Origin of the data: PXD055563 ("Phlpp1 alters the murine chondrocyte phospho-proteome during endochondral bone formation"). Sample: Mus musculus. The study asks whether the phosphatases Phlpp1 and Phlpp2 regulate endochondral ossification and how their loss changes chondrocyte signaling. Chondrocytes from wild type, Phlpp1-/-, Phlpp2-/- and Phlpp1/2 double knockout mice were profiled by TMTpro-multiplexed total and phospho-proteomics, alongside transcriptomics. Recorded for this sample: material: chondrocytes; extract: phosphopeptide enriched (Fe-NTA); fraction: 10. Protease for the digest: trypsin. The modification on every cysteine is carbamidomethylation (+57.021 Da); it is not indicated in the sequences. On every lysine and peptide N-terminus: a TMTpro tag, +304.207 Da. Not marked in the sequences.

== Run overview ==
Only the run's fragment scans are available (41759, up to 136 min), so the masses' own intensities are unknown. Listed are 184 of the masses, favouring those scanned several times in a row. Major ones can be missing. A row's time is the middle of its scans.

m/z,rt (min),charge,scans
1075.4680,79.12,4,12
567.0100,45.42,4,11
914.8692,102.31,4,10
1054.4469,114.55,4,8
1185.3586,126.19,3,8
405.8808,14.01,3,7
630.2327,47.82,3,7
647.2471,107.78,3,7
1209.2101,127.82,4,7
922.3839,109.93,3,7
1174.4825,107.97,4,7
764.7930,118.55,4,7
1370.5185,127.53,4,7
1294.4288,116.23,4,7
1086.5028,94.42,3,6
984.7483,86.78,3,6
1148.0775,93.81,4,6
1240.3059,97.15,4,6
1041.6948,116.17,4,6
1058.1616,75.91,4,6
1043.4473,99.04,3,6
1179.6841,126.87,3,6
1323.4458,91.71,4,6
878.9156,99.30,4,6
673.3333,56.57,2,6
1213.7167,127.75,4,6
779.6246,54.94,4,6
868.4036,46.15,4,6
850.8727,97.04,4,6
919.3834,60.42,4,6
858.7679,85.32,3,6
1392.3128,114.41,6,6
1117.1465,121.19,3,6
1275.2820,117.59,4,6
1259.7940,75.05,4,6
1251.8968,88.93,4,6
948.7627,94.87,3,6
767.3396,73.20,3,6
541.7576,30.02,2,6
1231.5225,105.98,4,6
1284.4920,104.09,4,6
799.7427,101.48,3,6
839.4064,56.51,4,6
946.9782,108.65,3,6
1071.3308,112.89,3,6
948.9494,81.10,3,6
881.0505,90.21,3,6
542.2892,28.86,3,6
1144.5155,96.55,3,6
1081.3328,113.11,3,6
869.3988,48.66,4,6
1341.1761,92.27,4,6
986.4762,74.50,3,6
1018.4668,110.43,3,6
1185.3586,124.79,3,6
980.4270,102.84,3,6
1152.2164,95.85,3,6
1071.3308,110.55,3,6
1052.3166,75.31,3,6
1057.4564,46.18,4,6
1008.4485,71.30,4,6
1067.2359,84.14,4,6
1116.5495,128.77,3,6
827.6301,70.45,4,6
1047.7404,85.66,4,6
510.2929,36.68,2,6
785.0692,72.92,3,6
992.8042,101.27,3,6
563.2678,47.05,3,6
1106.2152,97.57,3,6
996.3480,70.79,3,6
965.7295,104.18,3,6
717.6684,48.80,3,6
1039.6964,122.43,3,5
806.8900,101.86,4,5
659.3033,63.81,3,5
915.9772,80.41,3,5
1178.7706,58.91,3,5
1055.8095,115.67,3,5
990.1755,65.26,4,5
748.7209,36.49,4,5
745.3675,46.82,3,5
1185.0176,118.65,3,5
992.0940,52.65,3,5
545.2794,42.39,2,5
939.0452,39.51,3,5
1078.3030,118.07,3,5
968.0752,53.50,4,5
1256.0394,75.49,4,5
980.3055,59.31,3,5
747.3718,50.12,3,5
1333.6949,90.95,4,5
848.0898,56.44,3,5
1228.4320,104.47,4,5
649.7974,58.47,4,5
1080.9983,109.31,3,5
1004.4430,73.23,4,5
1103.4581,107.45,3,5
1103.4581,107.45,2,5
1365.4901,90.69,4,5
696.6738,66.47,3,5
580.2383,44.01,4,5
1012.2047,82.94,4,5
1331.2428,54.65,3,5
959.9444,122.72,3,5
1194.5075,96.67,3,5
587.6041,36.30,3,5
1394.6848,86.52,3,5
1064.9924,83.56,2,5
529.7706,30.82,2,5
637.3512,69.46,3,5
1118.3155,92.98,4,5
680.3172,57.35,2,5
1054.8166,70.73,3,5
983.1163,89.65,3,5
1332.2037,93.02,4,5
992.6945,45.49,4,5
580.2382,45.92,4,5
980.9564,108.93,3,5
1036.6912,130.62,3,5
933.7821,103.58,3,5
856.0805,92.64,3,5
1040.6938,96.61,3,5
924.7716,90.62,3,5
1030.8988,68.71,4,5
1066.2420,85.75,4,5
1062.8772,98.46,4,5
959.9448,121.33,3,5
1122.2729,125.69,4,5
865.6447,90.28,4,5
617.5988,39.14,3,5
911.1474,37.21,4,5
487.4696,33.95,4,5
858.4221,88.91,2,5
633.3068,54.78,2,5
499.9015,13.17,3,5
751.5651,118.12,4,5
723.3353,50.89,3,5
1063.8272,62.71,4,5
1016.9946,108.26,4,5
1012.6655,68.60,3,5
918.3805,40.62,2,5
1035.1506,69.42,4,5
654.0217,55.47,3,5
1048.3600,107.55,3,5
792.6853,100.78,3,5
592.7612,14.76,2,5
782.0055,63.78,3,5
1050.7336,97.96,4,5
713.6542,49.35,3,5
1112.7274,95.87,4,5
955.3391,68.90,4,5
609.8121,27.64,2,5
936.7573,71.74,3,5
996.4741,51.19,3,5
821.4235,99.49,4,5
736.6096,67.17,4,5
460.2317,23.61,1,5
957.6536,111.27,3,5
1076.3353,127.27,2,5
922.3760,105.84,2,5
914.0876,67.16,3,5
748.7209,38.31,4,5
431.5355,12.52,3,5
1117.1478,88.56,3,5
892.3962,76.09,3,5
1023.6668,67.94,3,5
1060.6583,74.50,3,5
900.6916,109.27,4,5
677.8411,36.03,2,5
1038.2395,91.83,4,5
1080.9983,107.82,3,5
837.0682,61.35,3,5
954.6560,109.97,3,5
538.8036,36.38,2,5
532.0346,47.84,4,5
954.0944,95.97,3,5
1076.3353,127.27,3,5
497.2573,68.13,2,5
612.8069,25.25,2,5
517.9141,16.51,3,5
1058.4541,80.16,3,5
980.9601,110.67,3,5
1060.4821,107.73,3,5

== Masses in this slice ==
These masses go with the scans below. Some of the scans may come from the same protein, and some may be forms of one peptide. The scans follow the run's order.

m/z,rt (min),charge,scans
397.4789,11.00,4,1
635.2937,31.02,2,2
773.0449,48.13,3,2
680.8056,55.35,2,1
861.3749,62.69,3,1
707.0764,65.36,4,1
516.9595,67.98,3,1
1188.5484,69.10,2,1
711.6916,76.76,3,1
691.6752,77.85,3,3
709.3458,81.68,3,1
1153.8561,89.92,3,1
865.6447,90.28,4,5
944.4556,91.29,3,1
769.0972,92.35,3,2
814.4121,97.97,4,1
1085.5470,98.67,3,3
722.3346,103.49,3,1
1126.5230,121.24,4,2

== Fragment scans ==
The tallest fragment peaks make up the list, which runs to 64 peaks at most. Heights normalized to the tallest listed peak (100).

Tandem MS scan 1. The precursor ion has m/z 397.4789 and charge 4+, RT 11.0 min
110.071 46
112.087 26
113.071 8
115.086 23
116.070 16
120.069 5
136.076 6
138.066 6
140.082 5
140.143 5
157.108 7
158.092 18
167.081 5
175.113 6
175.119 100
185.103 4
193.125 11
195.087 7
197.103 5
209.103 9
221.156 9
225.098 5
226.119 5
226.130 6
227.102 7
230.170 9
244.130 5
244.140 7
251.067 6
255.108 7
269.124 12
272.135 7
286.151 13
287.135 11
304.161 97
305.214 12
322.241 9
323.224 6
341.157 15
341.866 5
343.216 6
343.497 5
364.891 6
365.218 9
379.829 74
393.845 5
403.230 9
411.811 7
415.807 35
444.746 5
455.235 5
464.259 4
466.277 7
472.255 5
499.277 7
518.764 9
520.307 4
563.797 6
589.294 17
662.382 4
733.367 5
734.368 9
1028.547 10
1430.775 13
Fragment matches: none made
Call: unidentified

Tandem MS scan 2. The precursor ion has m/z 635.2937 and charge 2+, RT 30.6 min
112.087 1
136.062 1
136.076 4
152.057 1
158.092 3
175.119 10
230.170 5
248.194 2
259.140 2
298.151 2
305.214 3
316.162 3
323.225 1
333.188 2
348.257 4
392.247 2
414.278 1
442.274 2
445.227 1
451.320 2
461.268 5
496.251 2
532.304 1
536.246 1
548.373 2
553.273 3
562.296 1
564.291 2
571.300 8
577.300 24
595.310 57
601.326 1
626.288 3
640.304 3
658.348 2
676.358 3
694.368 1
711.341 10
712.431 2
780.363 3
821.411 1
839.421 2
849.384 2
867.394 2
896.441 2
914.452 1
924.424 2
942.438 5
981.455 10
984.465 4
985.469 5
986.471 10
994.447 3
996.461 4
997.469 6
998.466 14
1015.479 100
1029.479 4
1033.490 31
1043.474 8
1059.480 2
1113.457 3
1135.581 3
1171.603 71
Fragment matches:
ion	m/z
y1 +R	175.119
y3 +GT	333.188
y4 +Y	496.251
y5 +G	553.273
y6 +S	640.304
y7 +A	711.341
b1 +S	392.247
y1-NH3	158.092
y2-NH3	259.140
y3-NH3	316.162
y5-NH3	536.246
y8-H3PO4	780.363
b2-H3PO4	461.268
b3-H3PO4	532.304
b5-H3PO4	676.358
b6-H3PO4	839.421
b7-H3PO4	896.441
p-H2O 2+	626.288
R-NH3 immonium	112.087
Y immonium	136.076
intact tag	305.214
Call: SS(ph)ASGYGTR (confidence 0.90)
Source protein: SAFB-like transcription modulator (Sltm, Q8CH25)

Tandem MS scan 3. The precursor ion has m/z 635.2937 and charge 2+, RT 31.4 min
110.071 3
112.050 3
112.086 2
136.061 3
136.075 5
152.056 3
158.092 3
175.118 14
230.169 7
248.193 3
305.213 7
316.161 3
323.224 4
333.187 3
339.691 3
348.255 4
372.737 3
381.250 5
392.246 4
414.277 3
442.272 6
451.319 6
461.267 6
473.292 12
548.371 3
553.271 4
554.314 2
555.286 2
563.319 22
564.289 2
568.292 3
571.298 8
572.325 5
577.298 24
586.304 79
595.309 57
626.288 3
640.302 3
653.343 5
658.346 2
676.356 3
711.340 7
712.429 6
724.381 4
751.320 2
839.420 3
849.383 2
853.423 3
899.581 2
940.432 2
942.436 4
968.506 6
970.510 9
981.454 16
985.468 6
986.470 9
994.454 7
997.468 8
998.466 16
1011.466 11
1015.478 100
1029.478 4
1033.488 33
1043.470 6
The same precursor as scan 2. The peaks in common include scan 2's b1, y1, y3, y5, y6 and y7.
Fragment matches:
ion	m/z
y1 +R	175.118
y3 +GT	333.187
y5 +GY	553.271
y6 +S	640.302
y7 +A	711.340
b1 +S	392.246
y1-NH3	158.092
y3-NH3	316.161
b2-H3PO4	461.267
b5-H3PO4	676.356
b6-H3PO4	839.420
p-H3PO4 2+	586.304
p-H2O 2+	626.288
R-NH3 immonium	112.086
Y immonium	136.075
intact tag	305.213
Call: SS(ph)ASGYGTR (confidence 0.95); S(ph)SASGYGTR (confidence 0.05)
Source protein: SAFB-like transcription modulator (Sltm, Q8CH25)

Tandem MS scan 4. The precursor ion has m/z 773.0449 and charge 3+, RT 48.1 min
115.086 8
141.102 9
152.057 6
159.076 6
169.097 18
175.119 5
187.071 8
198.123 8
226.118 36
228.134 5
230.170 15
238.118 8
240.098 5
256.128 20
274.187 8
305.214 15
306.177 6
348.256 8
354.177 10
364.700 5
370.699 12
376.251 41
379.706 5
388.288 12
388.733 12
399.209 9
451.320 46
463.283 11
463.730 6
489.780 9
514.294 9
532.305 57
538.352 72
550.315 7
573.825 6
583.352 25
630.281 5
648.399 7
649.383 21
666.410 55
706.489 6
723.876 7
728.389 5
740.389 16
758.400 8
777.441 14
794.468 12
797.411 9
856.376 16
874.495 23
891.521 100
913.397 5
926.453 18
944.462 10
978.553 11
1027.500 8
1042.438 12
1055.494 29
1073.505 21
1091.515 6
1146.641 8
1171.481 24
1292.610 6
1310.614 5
Fragment matches:
ion	m/z
y1 +K	451.320
y2 +S	538.352
y3 +Q	666.410
y4 +Q	794.468
y5 +P	891.521
y6 +S	978.553
y6 2+	489.780
y8 +PA	1146.641
y8 2+	573.825
b1 +A	376.251
b2 +S	463.283
b3 +S(ph)	630.281
b5 +PE	856.376
b6 +G	913.397
b7 +E	1042.438
b8 +E	1171.481
y3-H2O	648.399
y3-NH3	649.383
y4-NH3	777.441
y4-H2O 2+	388.733
y5-NH3	874.495
b3-H3PO4	532.305
b5-H3PO4	758.400
b7-H3PO4	944.462
b8-H3PO4	1073.505
a1	348.256
p-H3PO4 3+	740.389
internal PA-CO	141.102
internal AS	159.076
internal PA	169.097
internal EG	187.071
internal PQ-CO	198.123
internal PQ	226.118
internal PAS-H2O	238.118
internal PAS	256.128
internal PQQ	354.177
intact tag	305.214
Call: ASS(ph)PEGEEPASPQQSK (confidence 0.98)
Source protein: Partitioning defective 3 homolog B (Pard3b, Q9CSB4)

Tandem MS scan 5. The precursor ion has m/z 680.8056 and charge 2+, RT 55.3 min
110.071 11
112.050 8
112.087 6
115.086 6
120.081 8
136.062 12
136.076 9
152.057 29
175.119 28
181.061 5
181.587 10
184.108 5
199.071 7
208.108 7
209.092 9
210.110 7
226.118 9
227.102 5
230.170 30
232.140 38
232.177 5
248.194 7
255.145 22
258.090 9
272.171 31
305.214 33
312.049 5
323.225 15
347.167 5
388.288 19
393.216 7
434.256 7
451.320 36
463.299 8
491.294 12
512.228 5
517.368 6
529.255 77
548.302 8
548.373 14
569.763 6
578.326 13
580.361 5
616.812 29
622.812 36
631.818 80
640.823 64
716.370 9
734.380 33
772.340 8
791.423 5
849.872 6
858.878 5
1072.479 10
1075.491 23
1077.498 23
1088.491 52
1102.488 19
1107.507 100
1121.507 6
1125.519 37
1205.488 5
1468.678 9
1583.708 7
Fragment matches:
ion	m/z
y1 +R	175.119
y2 +P	272.171
y4 +PC	529.255
b1 +W	491.294
b2 +S	578.326
y2-NH3	255.145
y4-NH3	512.228
y7-H3PO4	772.340
b4-H3PO4	734.380
a1	463.299
p-H3PO4 2+	631.818
R-NH3 immonium	112.087
intact tag	305.214
Call: WSSS(ph)PCPR (confidence 0.85); WSS(ph)SPCPR (confidence 0.10)
Source protein: Forkhead box protein O4 (Foxo4, Q9WVH3)

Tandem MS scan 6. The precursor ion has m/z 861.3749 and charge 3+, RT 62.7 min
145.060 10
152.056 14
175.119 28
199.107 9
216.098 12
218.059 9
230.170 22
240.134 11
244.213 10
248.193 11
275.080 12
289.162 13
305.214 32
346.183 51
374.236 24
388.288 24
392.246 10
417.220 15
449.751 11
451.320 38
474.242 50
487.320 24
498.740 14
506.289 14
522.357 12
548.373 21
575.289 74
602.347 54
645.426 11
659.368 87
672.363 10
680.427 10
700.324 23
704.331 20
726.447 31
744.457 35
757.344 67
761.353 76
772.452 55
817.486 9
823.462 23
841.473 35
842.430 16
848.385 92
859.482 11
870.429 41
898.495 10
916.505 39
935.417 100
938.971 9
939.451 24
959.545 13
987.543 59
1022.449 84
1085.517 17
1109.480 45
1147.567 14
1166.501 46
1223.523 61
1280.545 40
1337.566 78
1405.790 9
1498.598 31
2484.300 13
Fragment matches:
ion	m/z
y1 +R	175.119
y3 +GG	289.162
y4 +G	346.183
y5 +A	417.220
y6 +G	474.242
y7 +T	575.289
y8 +E	704.331
y9 +G	761.353
y10 +S	848.385
y11 +S	935.417
y12 +S	1022.449
y13 +S	1109.480
y14 +G	1166.501
y15 +G	1223.523
y16 +G	1280.545
y17 +G	1337.566
b3 +S(ph)LD	700.324
b4 +G	757.344
b5 +L	870.429
b8 +SGA	1085.517
b2-H3PO4	487.320
b3-H3PO4	602.347
b4-H3PO4	659.368
b5-H3PO4	772.452
b6-H3PO4	859.482
b6-H2O	939.451
b7-H3PO4	916.505
b8-H3PO4	987.543
b9-H3PO4	1147.567
a5	842.430
internal SG	145.060
internal SGA	216.098
internal CG	218.059
internal CGG	275.080
intact tag	305.214
Call: S(ph)LDGLSGACGGGGSSSSGETGAGGGR (confidence 0.99)
Source protein: BLOC-1-related complex subunit 6 (Borcs6, Q9D6W8)

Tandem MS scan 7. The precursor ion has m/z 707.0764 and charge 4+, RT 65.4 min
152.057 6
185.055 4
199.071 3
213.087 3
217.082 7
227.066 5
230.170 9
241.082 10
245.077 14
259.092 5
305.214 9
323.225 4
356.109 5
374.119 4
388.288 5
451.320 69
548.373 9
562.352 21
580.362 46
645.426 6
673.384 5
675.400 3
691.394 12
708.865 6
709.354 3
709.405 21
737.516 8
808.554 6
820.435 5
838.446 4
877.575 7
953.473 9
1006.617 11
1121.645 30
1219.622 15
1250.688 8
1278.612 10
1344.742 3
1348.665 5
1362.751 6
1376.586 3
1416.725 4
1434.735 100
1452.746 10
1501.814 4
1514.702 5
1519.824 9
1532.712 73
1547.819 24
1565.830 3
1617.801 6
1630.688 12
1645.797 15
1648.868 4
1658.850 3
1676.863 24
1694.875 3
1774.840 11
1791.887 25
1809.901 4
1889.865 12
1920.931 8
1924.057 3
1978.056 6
Fragment matches:
ion	m/z
y1 +K	451.320
y2 +E	580.362
y3 +E	709.405
y4 +E	838.446
y5 +D	953.473
b1 +K	737.516
b2 +A	808.554
b5 +S(ph)ED	1219.622
b6 +E	1348.665
b8 +S(ph)D	1630.688
y2-H2O	562.352
y3-H2O	691.394
y4-H2O	820.435
b3-H3PO4	877.575
b4-H3PO4	1006.617
b5-H3PO4	1121.645
b6-H3PO4	1250.688
b8-H3PO4	1532.712
b9-H3PO4	1645.797
b10-H3PO4	1774.840
b11-H3PO4	1889.865
internal ED-CO	217.082
internal ED-H2O	227.066
internal EE-H2O	241.082
internal ED	245.077
internal EE	259.092
internal EDE-H2O	356.109
internal EDE	374.119
intact tag	305.214
Call: KAS(ph)EDES(ph)DLEDEEEK (confidence 0.99)
Source protein: DNA replication licensing factor MCM3 (Mcm3, P25206)

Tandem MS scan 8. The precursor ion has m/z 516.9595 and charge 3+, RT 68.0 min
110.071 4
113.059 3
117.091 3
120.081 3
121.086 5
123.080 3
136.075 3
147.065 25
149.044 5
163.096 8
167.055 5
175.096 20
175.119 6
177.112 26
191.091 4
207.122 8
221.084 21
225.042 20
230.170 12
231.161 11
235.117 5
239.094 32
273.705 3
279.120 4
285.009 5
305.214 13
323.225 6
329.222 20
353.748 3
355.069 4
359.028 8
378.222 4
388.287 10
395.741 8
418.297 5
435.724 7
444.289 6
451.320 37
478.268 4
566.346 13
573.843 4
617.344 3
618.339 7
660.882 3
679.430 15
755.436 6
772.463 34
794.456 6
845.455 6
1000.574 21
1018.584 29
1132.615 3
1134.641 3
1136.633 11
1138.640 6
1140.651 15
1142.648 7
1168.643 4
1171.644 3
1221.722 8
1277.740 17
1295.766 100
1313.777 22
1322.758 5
Fragment matches:
ion	m/z
y1 +K	451.320
y2 +D	566.346
y3 +L	679.430
y4 +D	794.456
b1 2+ +R	231.161
b4 2+ +LT(ph)D	435.724
b3-H3PO4 2+	329.222
b4-H3PO4	772.463
b6-H3PO4	1000.574
intact tag	305.214
Call: RLT(ph)DLDK (confidence 0.99)
Source protein: Protein SON (Son, Q9QX47)

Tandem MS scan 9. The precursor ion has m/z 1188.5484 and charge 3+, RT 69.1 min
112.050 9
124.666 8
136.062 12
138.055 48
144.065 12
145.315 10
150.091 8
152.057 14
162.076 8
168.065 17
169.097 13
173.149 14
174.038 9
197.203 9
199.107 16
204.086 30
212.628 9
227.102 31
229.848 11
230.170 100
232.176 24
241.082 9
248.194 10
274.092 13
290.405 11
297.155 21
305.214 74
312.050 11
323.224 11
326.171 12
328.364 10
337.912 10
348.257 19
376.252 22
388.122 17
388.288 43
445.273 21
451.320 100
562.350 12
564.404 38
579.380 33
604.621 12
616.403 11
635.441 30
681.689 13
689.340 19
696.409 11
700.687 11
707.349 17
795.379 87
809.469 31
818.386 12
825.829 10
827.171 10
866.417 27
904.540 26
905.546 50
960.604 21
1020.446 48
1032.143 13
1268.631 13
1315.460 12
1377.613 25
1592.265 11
Fragment matches:
ion	m/z
y1 +K	451.320
y2 +Q	579.380
y4 +TE	809.469
y8	1268.631
b1 +A	376.252
y2-NH3	562.350
b2-H3PO4	445.273
b4-H3PO4	689.340
b5-H3PO4	818.386
b7-H3PO4	1020.446
a1	348.257
intact tag	305.214
Call: AS(ph)EDESDLEDEEEKSQEDTEQK picked at isotope +1 (confidence 0.75); ASEDES(ph)DLEDEEEKSQEDTEQK picked at isotope +1 (confidence 0.15)
Source protein: DNA replication licensing factor MCM3 (Mcm3, P25206)

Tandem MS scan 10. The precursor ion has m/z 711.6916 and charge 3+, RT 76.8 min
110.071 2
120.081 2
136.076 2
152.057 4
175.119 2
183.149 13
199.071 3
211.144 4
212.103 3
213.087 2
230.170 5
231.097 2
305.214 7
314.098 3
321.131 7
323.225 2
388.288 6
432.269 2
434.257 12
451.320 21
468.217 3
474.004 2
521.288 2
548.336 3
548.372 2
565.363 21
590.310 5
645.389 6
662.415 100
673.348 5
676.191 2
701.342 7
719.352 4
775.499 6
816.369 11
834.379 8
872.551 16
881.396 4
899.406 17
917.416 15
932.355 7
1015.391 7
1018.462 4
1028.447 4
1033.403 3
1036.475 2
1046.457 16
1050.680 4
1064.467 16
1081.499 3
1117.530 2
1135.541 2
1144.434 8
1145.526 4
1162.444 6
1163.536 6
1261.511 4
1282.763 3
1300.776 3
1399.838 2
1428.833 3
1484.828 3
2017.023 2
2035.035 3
Fragment matches:
ion	m/z
y1 +K	451.320
y2 +N	565.363
y3 +P	662.415
y4 +L	775.499
y5 +P	872.551
b1 +E	434.257
b2 +S	521.288
b5 +S(ph)ED	932.355
b6 +T	1033.403
b7 +E	1162.444
b8 +V	1261.511
y2-NH3	548.336
y3-NH3	645.389
b3-H3PO4	590.310
b4-H3PO4	719.352
b5-H3PO4	834.379
b6-H2O	1015.391
b7-H3PO4	1064.467
b7-H2O	1144.434
b8-H3PO4	1163.536
internal PL-CO	183.149
internal PL	211.144
internal PN	212.103
internal TE-H2O	213.087
internal TE	231.097
intact tag	305.214
Call: ESS(ph)EDTEVPLPNK (confidence 0.98)
Source protein: Protein SON (Son, Q9QX47)

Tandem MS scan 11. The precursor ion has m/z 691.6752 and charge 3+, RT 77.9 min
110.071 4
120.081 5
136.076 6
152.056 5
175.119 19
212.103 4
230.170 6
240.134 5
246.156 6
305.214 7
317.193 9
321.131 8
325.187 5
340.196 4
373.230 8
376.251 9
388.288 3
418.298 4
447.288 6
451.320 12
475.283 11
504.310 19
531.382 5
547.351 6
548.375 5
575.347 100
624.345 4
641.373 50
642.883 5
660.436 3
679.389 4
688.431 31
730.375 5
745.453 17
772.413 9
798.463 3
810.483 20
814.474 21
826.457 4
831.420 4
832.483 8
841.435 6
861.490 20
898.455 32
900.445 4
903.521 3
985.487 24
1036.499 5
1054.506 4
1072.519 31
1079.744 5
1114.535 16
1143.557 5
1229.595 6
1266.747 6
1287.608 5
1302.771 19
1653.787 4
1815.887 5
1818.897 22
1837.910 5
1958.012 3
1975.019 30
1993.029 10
Fragment matches:
ion	m/z
y1 +R	175.119
y2 +A	246.156
y3 +A	317.193
y6 +PNL	641.373
y7 +M	772.413
b1 +A	376.251
b2 +A	447.288
b3 +G	504.310
b4 +A	575.347
b5 +L	688.431
b6 +G	745.453
b7 +S	832.483
b8 +A	903.521
y6-NH3	624.345
y8-H3PO4	841.435
y9-H3PO4	898.455
y10-H3PO4	985.487
y11-H3PO4	1072.519
y12-H3PO4	1143.557
y14-H3PO4	1287.608
b7-H2O	814.474
a4	547.351
a5	660.436
internal PN	212.103
internal PNL	325.187
intact tag	305.214
Call: AAGALGSASSGS(ph)MPNLAAR (confidence 0.98)
Source protein: FERM domain-containing protein 4A (Frmd4a, Q8BIE6)

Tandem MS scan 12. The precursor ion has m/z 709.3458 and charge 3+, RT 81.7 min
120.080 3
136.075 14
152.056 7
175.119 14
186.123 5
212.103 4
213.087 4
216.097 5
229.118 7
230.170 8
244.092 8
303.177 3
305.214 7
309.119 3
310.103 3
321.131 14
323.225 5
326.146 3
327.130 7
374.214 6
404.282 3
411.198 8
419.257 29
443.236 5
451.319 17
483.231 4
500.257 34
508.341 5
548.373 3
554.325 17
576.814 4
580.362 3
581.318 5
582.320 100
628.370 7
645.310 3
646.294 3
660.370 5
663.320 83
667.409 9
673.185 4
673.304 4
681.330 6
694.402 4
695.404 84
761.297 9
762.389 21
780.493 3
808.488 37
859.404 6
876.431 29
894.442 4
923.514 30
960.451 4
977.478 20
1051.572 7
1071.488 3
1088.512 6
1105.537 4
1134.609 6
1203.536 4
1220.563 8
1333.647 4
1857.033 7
Fragment matches:
ion	m/z
y1 +R	175.119
y2 +Q	303.177
y3 +A	374.214
y6 +YGS(ph)	761.297
b1 +N	419.257
b2 +Y	582.320
b3 +I	695.404
b4 +L	808.488
b5 +D	923.514
b6 +Q	1051.572
y4-H3PO4	443.236
y5-H3PO4	500.257
y6-H3PO4	663.320
y7-H3PO4	762.389
y8-H3PO4	876.431
y9-H3PO4	977.478
y10-H3PO4	1105.537
y11-H3PO4	1220.563
y12-H3PO4	1333.647
b7-H2O	1134.609
a2	554.325
a3	667.409
a4	780.493
internal TN	216.097
internal LD	229.118
internal DQ	244.092
Y immonium	136.075
intact tag	305.214
Call: NYILDQTNVYGS(ph)AQR (confidence 0.99)
Source protein: Heterogeneous nuclear ribonucleoprotein U-like protein 1 (Hnrnpul1, Q8VDM6)

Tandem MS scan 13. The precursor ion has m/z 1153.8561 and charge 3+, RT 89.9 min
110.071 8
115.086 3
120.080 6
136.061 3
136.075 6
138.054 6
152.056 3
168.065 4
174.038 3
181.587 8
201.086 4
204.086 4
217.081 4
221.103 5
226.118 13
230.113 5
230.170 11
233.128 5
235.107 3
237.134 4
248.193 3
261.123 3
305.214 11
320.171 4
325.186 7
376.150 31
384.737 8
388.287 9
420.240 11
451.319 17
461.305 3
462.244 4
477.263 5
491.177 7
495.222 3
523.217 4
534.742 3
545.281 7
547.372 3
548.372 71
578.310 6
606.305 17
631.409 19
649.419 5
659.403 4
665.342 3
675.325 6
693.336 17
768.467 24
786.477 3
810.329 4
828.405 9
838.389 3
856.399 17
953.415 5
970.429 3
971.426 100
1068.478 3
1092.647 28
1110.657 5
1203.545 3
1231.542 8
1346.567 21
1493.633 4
Fragment matches:
ion	m/z
y1 +K	451.319
y2 +P	548.372
b1 +D	420.240
b2 +G	477.263
b3 +E	606.305
b4 +S	693.336
b5 +Y	856.399
b6 +D	971.426
b7 +P	1068.478
b8 +Y	1231.542
b9 +D	1346.567
b10 +F	1493.633
y3-H3PO4	631.409
y4-H3PO4	768.467
y4-H3PO4 2+	384.737
y7-H3PO4	1092.647
b4-H2O	675.325
b5-H2O	838.389
b6-H2O	953.415
a3	578.310
a4	665.342
a5	828.405
a8	1203.545
internal EA	201.086
internal ES	217.081
internal PQ	226.118
internal TQ	230.113
internal PY-CO	233.128
internal FS	235.107
internal VH	237.134
internal PY	261.123
internal PQV	325.186
internal YDP	376.150
internal PQVH	462.244
internal DPYD	491.177
internal PYDF	523.217
H immonium	110.071
F immonium	120.080
Y immonium	136.075
intact tag	305.214
Call: DGESYDPYDFSEAETQMPQVHT(ph)PK (confidence 0.45); DGESYDPYDFSEAET(ph)QMPQVHTPK (confidence 0.30); DGESYDPYDFS(ph)EAETQMPQVHTPK (confidence 0.25)
Source protein: DNA replication licensing factor MCM3 (Mcm3, P25206)

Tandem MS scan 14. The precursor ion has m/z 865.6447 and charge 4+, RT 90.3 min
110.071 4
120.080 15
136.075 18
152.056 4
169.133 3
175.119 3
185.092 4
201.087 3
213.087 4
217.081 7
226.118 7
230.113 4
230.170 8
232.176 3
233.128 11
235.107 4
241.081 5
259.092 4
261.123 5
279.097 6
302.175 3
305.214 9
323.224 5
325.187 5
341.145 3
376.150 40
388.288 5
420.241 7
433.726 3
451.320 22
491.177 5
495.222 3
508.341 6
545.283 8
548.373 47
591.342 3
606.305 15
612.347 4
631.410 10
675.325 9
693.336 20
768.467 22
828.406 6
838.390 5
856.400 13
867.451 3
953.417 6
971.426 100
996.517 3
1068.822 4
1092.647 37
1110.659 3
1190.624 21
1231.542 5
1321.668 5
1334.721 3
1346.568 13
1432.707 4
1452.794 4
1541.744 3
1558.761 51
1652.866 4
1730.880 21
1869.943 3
Fragment matches:
ion	m/z
y1 +K	451.320
y2 +P	548.373
y4 2+ +HT(ph)	433.726
y7 +PQV	1190.624
y8 +M	1321.668
b1 +D	420.241
b3 +GE	606.305
b4 +S	693.336
b5 +Y	856.400
b6 +D	971.426
b8 +PY	1231.542
b9 +D	1346.568
y3-H3PO4	631.410
y4-H3PO4	768.467
y7-H3PO4	1092.647
y8-H3PO4 2+	612.347
y9-NH3	1432.707
y10-H3PO4	1452.794
y12-H3PO4	1652.866
b4-H2O	675.325
b5-H2O	838.390
b6-H2O	953.417
a5	828.406
internal DP-CO	185.092
internal EA	201.087
internal DP	213.087
internal ES	217.081
internal PQ	226.118
internal TQ	230.113
internal PY-CO	233.128
internal FS	235.107
internal PY	261.123
internal YD	279.097
internal PQV	325.187
internal YDP	376.150
internal DPYD	491.177
H immonium	110.071
F immonium	120.080
Y immonium	136.075
intact tag	305.214
Call: DGESYDPYDFSEAETQMPQVHT(ph)PK (confidence 0.99)
Source protein: DNA replication licensing factor MCM3 (Mcm3, P25206)

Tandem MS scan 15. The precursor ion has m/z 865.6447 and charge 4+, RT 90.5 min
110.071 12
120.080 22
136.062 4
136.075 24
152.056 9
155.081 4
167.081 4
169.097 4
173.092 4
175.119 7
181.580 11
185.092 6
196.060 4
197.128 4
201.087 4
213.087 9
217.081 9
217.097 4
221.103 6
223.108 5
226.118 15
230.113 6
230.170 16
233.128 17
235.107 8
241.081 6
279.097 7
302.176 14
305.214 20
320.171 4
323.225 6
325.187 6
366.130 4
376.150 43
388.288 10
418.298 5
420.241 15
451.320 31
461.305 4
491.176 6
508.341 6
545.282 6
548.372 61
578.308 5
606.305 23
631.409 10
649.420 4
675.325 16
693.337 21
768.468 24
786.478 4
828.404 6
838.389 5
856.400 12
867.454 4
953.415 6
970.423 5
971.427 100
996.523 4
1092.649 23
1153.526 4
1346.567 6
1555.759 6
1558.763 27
Fragment matches:
ion	m/z
y1 +K	451.320
y2 +P	548.372
b1 +D	420.241
b3 +GE	606.305
b4 +S	693.337
b5 +Y	856.400
b6 +D	971.427
b9 +PYD	1346.567
y3-H3PO4	631.409
y4-H3PO4	768.468
y7-H3PO4	1092.649
b4-H2O	675.325
b5-H2O	838.389
b6-H2O	953.415
a3	578.308
a5	828.404
internal EA-CO	173.092
internal DP-CO	185.092
internal EA	201.087
internal DP	213.087
internal ES	217.081
internal FS-H2O	217.097
internal PQ	226.118
internal TQ	230.113
internal FS	235.107
internal YD	279.097
internal PQV	325.187
internal SYD	366.130
internal YDP	376.150
internal DPYD	491.176
H immonium	110.071
F immonium	120.080
Y immonium	136.075
intact tag	305.214
Call: DGESYDPYDFSEAETQMPQVHT(ph)PK (confidence 0.45); DGESYDPYDFS(ph)EAETQMPQVHTPK (confidence 0.30); DGESYDPYDFSEAET(ph)QMPQVHTPK (confidence 0.15)
Source protein: DNA replication licensing factor MCM3 (Mcm3, P25206)

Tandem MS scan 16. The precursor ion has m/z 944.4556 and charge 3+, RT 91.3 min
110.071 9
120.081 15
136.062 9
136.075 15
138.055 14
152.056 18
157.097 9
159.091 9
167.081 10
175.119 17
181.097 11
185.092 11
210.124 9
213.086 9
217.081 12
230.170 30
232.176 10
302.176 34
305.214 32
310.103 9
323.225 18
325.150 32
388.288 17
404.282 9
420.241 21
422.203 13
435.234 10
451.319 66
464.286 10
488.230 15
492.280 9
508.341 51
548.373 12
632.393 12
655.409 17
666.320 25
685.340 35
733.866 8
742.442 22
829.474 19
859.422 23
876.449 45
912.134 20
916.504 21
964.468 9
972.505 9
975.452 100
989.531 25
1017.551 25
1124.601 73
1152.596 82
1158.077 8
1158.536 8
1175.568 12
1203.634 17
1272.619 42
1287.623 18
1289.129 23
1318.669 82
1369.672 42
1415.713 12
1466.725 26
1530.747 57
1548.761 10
Fragment matches:
ion	m/z
y1 +K	451.319
y2 +G	508.341
y3 +F	655.409
y4 +S	742.442
y5 +S	829.474
y6 +S	916.504
y7 +T	1017.551
y8 +W	1203.634
y9 +D	1318.669
y10 +P	1415.713
b1 +D	420.241
b5	876.449
b6 +L	989.531
b7 +Y	1152.596
b5-NH3	859.422
b6-NH3	972.505
b11-H3PO4	1530.747
a7	1124.601
internal PD-CO	185.092
internal PD	213.086
F immonium	120.081
Y immonium	136.075
W immonium	159.091
intact tag	305.214
Call: DANRDLYPS(ph)PDWTSSSFGK (confidence 0.99)
Source protein: Zinc finger (CCCH type), RNA binding motif and serine/arginine rich 2 (Zrsr2, B1B0E8)

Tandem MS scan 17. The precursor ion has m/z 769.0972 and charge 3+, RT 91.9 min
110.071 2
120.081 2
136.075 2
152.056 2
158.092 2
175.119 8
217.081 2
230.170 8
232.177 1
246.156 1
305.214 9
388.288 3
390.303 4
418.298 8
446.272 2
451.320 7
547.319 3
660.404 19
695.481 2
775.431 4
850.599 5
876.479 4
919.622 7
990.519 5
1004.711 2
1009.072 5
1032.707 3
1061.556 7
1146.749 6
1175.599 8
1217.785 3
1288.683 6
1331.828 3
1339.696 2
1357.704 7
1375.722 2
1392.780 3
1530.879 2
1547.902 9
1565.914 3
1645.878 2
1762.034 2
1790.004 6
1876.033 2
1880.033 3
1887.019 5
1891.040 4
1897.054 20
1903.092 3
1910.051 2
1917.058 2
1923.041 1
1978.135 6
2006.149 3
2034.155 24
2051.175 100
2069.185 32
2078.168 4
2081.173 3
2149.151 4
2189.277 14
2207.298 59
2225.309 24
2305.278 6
Fragment matches:
ion	m/z
y1 +R	175.119
y2 +A	246.156
y4 +SL	446.272
y5 +T	547.319
y6 +I	660.404
y7 +D	775.431
y8 +T	876.479
y9 +N	990.519
y10 +A	1061.556
y11 +N	1175.599
y12 +L	1288.683
b1 +L	418.298
b2 +K	850.599
b9	1645.878
y1-NH3	158.092
y13-H3PO4	1357.704
y14-H3PO4	1790.004
b3-H3PO4	919.622
b4-H3PO4	1032.707
b5-H3PO4	1146.749
b6-H3PO4	1217.785
b7-H3PO4	1331.828
b9-H3PO4	1547.902
b11-H3PO4	1762.034
a1	390.303
p	2305.278
intact tag	305.214
Call: LKS(ph)LNANTDITSLAR (confidence 0.99)
Source protein: Kinesin-associated protein 3 (Kifap3, P70188)

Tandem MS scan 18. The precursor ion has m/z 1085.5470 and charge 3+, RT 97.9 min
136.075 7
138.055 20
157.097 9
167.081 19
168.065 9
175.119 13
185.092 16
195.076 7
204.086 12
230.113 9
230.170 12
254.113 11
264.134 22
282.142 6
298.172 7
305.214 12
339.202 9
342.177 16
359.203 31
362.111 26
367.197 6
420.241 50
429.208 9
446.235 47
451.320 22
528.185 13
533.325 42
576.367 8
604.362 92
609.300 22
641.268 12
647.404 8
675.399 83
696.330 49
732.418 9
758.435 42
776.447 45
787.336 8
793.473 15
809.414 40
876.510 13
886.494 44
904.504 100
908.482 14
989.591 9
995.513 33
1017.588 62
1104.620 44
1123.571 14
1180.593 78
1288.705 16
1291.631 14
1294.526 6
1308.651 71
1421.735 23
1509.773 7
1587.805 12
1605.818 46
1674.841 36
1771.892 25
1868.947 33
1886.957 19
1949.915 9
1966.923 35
Fragment matches:
ion	m/z
y1 +R	175.119
y3 +PS	359.203
y4 +S	446.235
y5 +Y	609.300
y6 +S	696.330
y7 +L	809.414
y8 +V	908.482
y9 +S	995.513
y10 +Q	1123.571
y11 +G	1180.593
y12 +Q	1308.651
y13 +I	1421.735
y15 +PS	1605.818
y18 +PPS(ph)	1966.923
b1 +D	420.241
b2 +L	533.325
b3 +A	604.362
b4 +A	675.399
b5 +T	776.447
b6 +Q	904.504
b7 +I	1017.588
b8 +S	1104.620
b10 +PS	1288.705
y3-NH3	342.177
y4-NH3	429.208
y12-NH3	1291.631
y15-H2O	1587.805
y16-H3PO4	1674.841
y17-H3PO4	1771.892
y18-H3PO4	1868.947
b5-H2O	758.435
b6-H2O	886.494
a3	576.367
a4	647.404
a6	876.510
a7	989.591
internal SP-CO	157.097
internal SP-H2O	167.081
internal SP	185.092
internal TQ	230.113
internal PSP-H2O	264.134
internal PSP	282.142
internal PPS(ph)	362.111
Y immonium	136.075
intact tag	305.214
Call: DLAATQISPSPPS(ph)PSIQGQSVLSYSPSR (confidence 0.90); DLAATQISPS(ph)PPSPSIQGQSVLSYSPSR (confidence 0.05)
Source protein: Transmembrane protein 209 (Tmem209, Q8BRG8)

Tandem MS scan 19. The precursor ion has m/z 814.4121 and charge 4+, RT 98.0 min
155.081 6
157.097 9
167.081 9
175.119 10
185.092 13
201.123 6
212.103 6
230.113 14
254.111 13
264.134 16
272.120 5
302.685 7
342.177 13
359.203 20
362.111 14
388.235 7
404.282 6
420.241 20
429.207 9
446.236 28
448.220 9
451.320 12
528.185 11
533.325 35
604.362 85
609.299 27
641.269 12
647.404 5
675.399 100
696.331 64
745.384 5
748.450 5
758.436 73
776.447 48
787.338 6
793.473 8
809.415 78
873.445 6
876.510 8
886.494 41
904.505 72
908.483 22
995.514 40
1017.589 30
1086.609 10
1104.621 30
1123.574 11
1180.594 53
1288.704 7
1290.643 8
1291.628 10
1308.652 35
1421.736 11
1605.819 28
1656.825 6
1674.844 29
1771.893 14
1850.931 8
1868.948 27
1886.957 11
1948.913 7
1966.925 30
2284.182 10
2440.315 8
The same neutral mass as scan 18, in a different charge state and at about the same time. Shared peaks include that scan's y8, y9, y10, y11, y12, y13, y15 and y18.
Fragment matches:
ion	m/z
y1 +R	175.119
y3 +PS	359.203
y4 +S	446.236
y5 +Y	609.299
y6 +S	696.331
y7 +L	809.415
y8 +V	908.483
y9 +S	995.514
y10 +Q	1123.574
y11 +G	1180.594
y12 +Q	1308.652
y13 +I	1421.736
y15 +PS	1605.819
y18 +PPS(ph)	1966.925
b1 +D	420.241
b2 +L	533.325
b3 +A	604.362
b4 +A	675.399
b5 +T	776.447
b6 +Q	904.505
b7 +I	1017.589
b8 +S	1104.621
b10 +PS	1288.704
y3-NH3	342.177
y4-NH3	429.207
y12-NH3	1291.628
y16-H3PO4	1674.844
y17-H3PO4	1771.893
y18-H3PO4	1868.948
y18-H2O	1948.913
b5-H2O	758.436
b6-H2O	886.494
b8-H2O	1086.609
a4	647.404
a5	748.450
a6	876.510
internal SP-CO	157.097
internal SP-H2O	167.081
internal SP	185.092
internal IS	201.123
internal TQ-H2O	212.103
internal TQ	230.113
internal PPS(ph)	362.111
Call: DLAATQISPSPPS(ph)PSIQGQSVLSYSPSR (confidence 0.95)
Source protein: Transmembrane protein 209 (Tmem209, Q8BRG8)

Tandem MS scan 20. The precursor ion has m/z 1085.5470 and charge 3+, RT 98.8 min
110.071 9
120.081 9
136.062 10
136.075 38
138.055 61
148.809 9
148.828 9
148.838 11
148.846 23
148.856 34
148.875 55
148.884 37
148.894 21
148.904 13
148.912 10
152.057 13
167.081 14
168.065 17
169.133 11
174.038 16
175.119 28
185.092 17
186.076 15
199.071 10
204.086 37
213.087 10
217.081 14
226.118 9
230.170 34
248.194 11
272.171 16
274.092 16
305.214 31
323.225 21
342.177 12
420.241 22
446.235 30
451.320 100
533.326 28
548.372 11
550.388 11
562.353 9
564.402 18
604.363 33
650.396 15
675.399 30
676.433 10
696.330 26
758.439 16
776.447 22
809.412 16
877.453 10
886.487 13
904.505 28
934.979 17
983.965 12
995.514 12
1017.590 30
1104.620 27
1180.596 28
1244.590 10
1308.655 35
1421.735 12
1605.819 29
Same precursor as scan 18. Shared peaks include scan 18's y4, y6, y7, y9, y11, y12, y13 and y15.
Fragment matches:
ion	m/z
y1 +R	175.119
y4 +SPS	446.235
y6 +SY	696.330
y7 +L	809.412
y9 +SV	995.514
y11 +GQ	1180.596
y12 +Q	1308.655
y13 +I	1421.735
y15 +PS	1605.819
y18 2+ +PPS(ph)	983.965
b1 +D	420.241
b2 +L	533.326
b3 +A	604.363
b4 +A	675.399
b5 +T	776.447
b6 +Q	904.505
b7 +I	1017.590
b8 +S	1104.620
y3-NH3	342.177
y18-H3PO4 2+	934.979
b5-H2O	758.439
b6-H2O	886.487
internal SP-H2O	167.081
internal SP	185.092
Y immonium	136.075
intact tag	305.214
Call: DLAATQISPSPPS(ph)PSIQGQSVLSYSPSR (confidence 0.90)
Source protein: Transmembrane protein 209 (Tmem209, Q8BRG8)

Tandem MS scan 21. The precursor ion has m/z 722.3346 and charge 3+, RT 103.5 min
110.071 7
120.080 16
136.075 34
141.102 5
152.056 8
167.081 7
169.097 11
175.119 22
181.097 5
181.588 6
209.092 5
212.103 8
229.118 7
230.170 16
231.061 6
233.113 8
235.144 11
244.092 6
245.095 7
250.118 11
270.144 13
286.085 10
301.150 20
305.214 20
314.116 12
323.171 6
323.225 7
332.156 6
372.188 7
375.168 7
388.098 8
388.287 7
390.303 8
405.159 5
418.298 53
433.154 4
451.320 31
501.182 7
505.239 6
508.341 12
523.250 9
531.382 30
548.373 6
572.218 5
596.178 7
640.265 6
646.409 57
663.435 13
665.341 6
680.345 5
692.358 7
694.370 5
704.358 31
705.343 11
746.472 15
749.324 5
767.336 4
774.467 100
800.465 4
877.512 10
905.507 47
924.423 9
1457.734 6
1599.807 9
Fragment matches:
ion	m/z
y2 +VD	233.113
y5 +PM(ox)Y	640.265
b1 +I	418.298
b2 +L	531.382
b3 +D	646.409
b4 +Q	774.467
b5 +M	905.507
a1	390.303
a4	746.472
a5	877.512
Y immonium	136.075
intact tag	305.214
Call: ILDQMPAT(ph)PSSPM(ox)YVD (confidence 0.50); ILDQMPATPSS(ph)PM(ox)YVD (confidence 0.35); ILDQMPATPS(ph)SPM(ox)YVD (confidence 0.05)
Source protein: Dual specificity mitogen-activated protein kinase kinase 4 (Map2k4, P47809)

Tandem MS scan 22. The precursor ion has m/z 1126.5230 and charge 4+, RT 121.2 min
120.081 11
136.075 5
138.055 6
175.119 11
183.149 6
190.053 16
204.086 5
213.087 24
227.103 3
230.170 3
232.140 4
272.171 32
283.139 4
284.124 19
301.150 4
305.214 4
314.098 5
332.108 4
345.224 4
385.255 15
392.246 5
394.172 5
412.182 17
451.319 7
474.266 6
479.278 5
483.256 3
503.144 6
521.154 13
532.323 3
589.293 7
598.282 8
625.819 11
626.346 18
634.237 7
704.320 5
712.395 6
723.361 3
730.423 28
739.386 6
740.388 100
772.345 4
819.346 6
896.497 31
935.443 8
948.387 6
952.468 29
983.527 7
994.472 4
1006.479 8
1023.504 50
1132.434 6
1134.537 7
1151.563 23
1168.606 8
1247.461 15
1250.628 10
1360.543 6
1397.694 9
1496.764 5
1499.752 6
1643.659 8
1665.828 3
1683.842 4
Fragment matches:
ion	m/z
y1 +R	175.119
y2 +P	272.171
y3 +I	385.255
y4 +F	532.323
y6 +PT	730.423
y8 +PS(ph)	994.472
b1 +S	392.246
b2 +S	479.278
b3 +F	626.346
b4 +N	740.388
b6 +PD	952.468
b7 +A	1023.504
b8 +Q	1151.563
b9 +V	1250.628
b10 +F	1397.694
b11 +V	1496.764
y8-H3PO4	896.497
y9-H3PO4	983.527
y11-H3PO4	1168.606
y14-H3PO4	1499.752
y16-H3PO4	1683.842
b4-NH3	723.361
b6-NH3	935.443
b7-NH3	1006.479
b8-NH3	1134.537
a4	712.395
internal PD	213.087
internal PDA	284.124
internal PDAQ	412.182
internal PIGSQ	483.256
internal PIGSQD	598.282
F immonium	120.081
intact tag	305.214
Call: SSFNPDAQVFVPIGSQDSSLSSS(ph)PSPSFGQSPS(ph)PTFIPR (confidence 0.30); SSFNPDAQVFVPIGSQDS(ph)SLSSSPSPSFGQSPS(ph)PTFIPR (confidence 0.15); SSFNPDAQVFVPIGSQDSS(ph)LSSSPSPSFGQSPS(ph)PTFIPR (confidence 0.15); SSFNPDAQVFVPIGS(ph)QDSSLSSSPSPSFGQSPS(ph)PTFIPR (confidence 0.15)
Source protein: Protein Tob2 (Tob2, Q9JM55), if the peptide is right

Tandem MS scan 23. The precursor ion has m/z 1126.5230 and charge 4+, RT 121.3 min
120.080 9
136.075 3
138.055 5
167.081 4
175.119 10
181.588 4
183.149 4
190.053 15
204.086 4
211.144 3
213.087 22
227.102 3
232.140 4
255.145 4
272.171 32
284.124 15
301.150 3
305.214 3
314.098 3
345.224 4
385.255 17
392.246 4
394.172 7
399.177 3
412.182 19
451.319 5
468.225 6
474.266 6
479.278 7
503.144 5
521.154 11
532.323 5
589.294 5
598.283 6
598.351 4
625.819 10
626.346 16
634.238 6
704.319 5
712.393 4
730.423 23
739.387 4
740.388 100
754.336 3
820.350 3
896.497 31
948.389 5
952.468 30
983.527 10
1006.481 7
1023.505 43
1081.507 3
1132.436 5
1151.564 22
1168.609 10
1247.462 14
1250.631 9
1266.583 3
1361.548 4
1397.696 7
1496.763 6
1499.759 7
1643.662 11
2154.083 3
Fragment matches:
ion	m/z
y1 +R	175.119
y2 +P	272.171
y3 +I	385.255
y4 +F	532.323
y6 +PT	730.423
y9 +SPS(ph)	1081.507
y11 +GQ	1266.583
b1 +S	392.246
b2 +S	479.278
b3 +F	626.346
b4 +N	740.388
b6 +PD	952.468
b7 +A	1023.505
b8 +Q	1151.564
b9 +V	1250.631
b10 +F	1397.696
b11 +V	1496.763
y2-NH3	255.145
y8-H3PO4	896.497
y9-H3PO4	983.527
y11-H3PO4	1168.609
y14-H3PO4	1499.759
b7-NH3	1006.481
a3	598.351
a4	712.393
internal PI-CO	183.149
internal PI	211.144
internal PD	213.087
internal PDA	284.124
internal PDAQ	412.182
internal PIGSQD	598.283
F immonium	120.080
intact tag	305.214
Call: SSFNPDAQVFVPIGSQDSSLSSSPS(ph)PSFGQSPS(ph)PTFIPR (confidence 0.30); SSFNPDAQVFVPIGSQDSSLSSS(ph)PSPSFGQSPS(ph)PTFIPR (confidence 0.30); SSFNPDAQVFVPIGSQDSSLSS(ph)SPSPSFGQSPS(ph)PTFIPR (confidence 0.05); SSFNPDAQVFVPIGSQDSSLS(ph)SSPSPSFGQSPS(ph)PTFIPR (confidence 0.05)
Source protein: Protein Tob2 (Tob2, Q9JM55), if the peptide is right

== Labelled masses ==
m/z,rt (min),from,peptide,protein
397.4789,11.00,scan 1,not assigned,-
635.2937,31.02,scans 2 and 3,SS(ph)ASGYGTR (site uncertain),Sltm
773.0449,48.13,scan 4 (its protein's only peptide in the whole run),ASS(ph)PEGEEPASPQQSK,Pard3b (rests on one peptide)
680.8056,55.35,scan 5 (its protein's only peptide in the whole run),WSSS(ph)PCPR (site uncertain),Foxo4 (rests on one peptide)
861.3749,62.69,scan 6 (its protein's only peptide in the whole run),S(ph)LDGLSGACGGGGSSSSGETGAGGGR,Borcs6 (rests on one peptide)
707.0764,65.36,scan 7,KAS(ph)EDES(ph)DLEDEEEK,Mcm3
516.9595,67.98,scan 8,RLT(ph)DLDK,Son
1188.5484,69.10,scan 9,AS(ph)EDESDLEDEEEKSQEDTEQK picked at isotope +1 (site uncertain),Mcm3
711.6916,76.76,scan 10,ESS(ph)EDTEVPLPNK,Son
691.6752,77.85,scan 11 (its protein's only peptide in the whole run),AAGALGSASSGS(ph)MPNLAAR,Frmd4a (rests on one peptide)
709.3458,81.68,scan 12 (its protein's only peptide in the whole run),NYILDQTNVYGS(ph)AQR,Hnrnpul1 (rests on one peptide)
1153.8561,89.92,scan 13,DGESYDPYDFSEAETQMPQVHT(ph)PK (site uncertain),Mcm3
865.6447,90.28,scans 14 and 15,DGESYDPYDFSEAETQMPQVHT(ph)PK,Mcm3
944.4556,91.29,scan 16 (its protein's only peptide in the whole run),DANRDLYPS(ph)PDWTSSSFGK,Zrsr2 (rests on one peptide)
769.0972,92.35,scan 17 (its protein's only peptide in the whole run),LKS(ph)LNANTDITSLAR,Kifap3 (rests on one peptide)
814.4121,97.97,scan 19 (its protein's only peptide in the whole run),DLAATQISPSPPS(ph)PSIQGQSVLSYSPSR,Tmem209 (rests on one peptide)
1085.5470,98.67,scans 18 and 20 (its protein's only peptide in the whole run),DLAATQISPSPPS(ph)PSIQGQSVLSYSPSR (site uncertain),Tmem209 (rests on one peptide)
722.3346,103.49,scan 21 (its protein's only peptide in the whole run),ILDQMPAT(ph)PSSPM(ox)YVD (site uncertain),Map2k4 (rests on one peptide)
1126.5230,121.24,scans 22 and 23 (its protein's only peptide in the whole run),SSFNPDAQVFVPIGSQDSSLSSSPS(ph)PSFGQSPS(ph)PTFIPR (only a guess),"Tob2, if the peptide is right (rests on one peptide)"

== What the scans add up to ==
- Scans 7, 9, 13, 14 and 15: 3 peptides of DNA replication licensing factor MCM3 (Mcm3, P25206). These scans cover residues 666-688 and 698-721 of its 812 residues.
- Scans 8 and 10: 2 peptides of Protein SON (Son, Q9QX47). These scans cover residues 1726-1738 and 2067-2073 of its 2444 residues.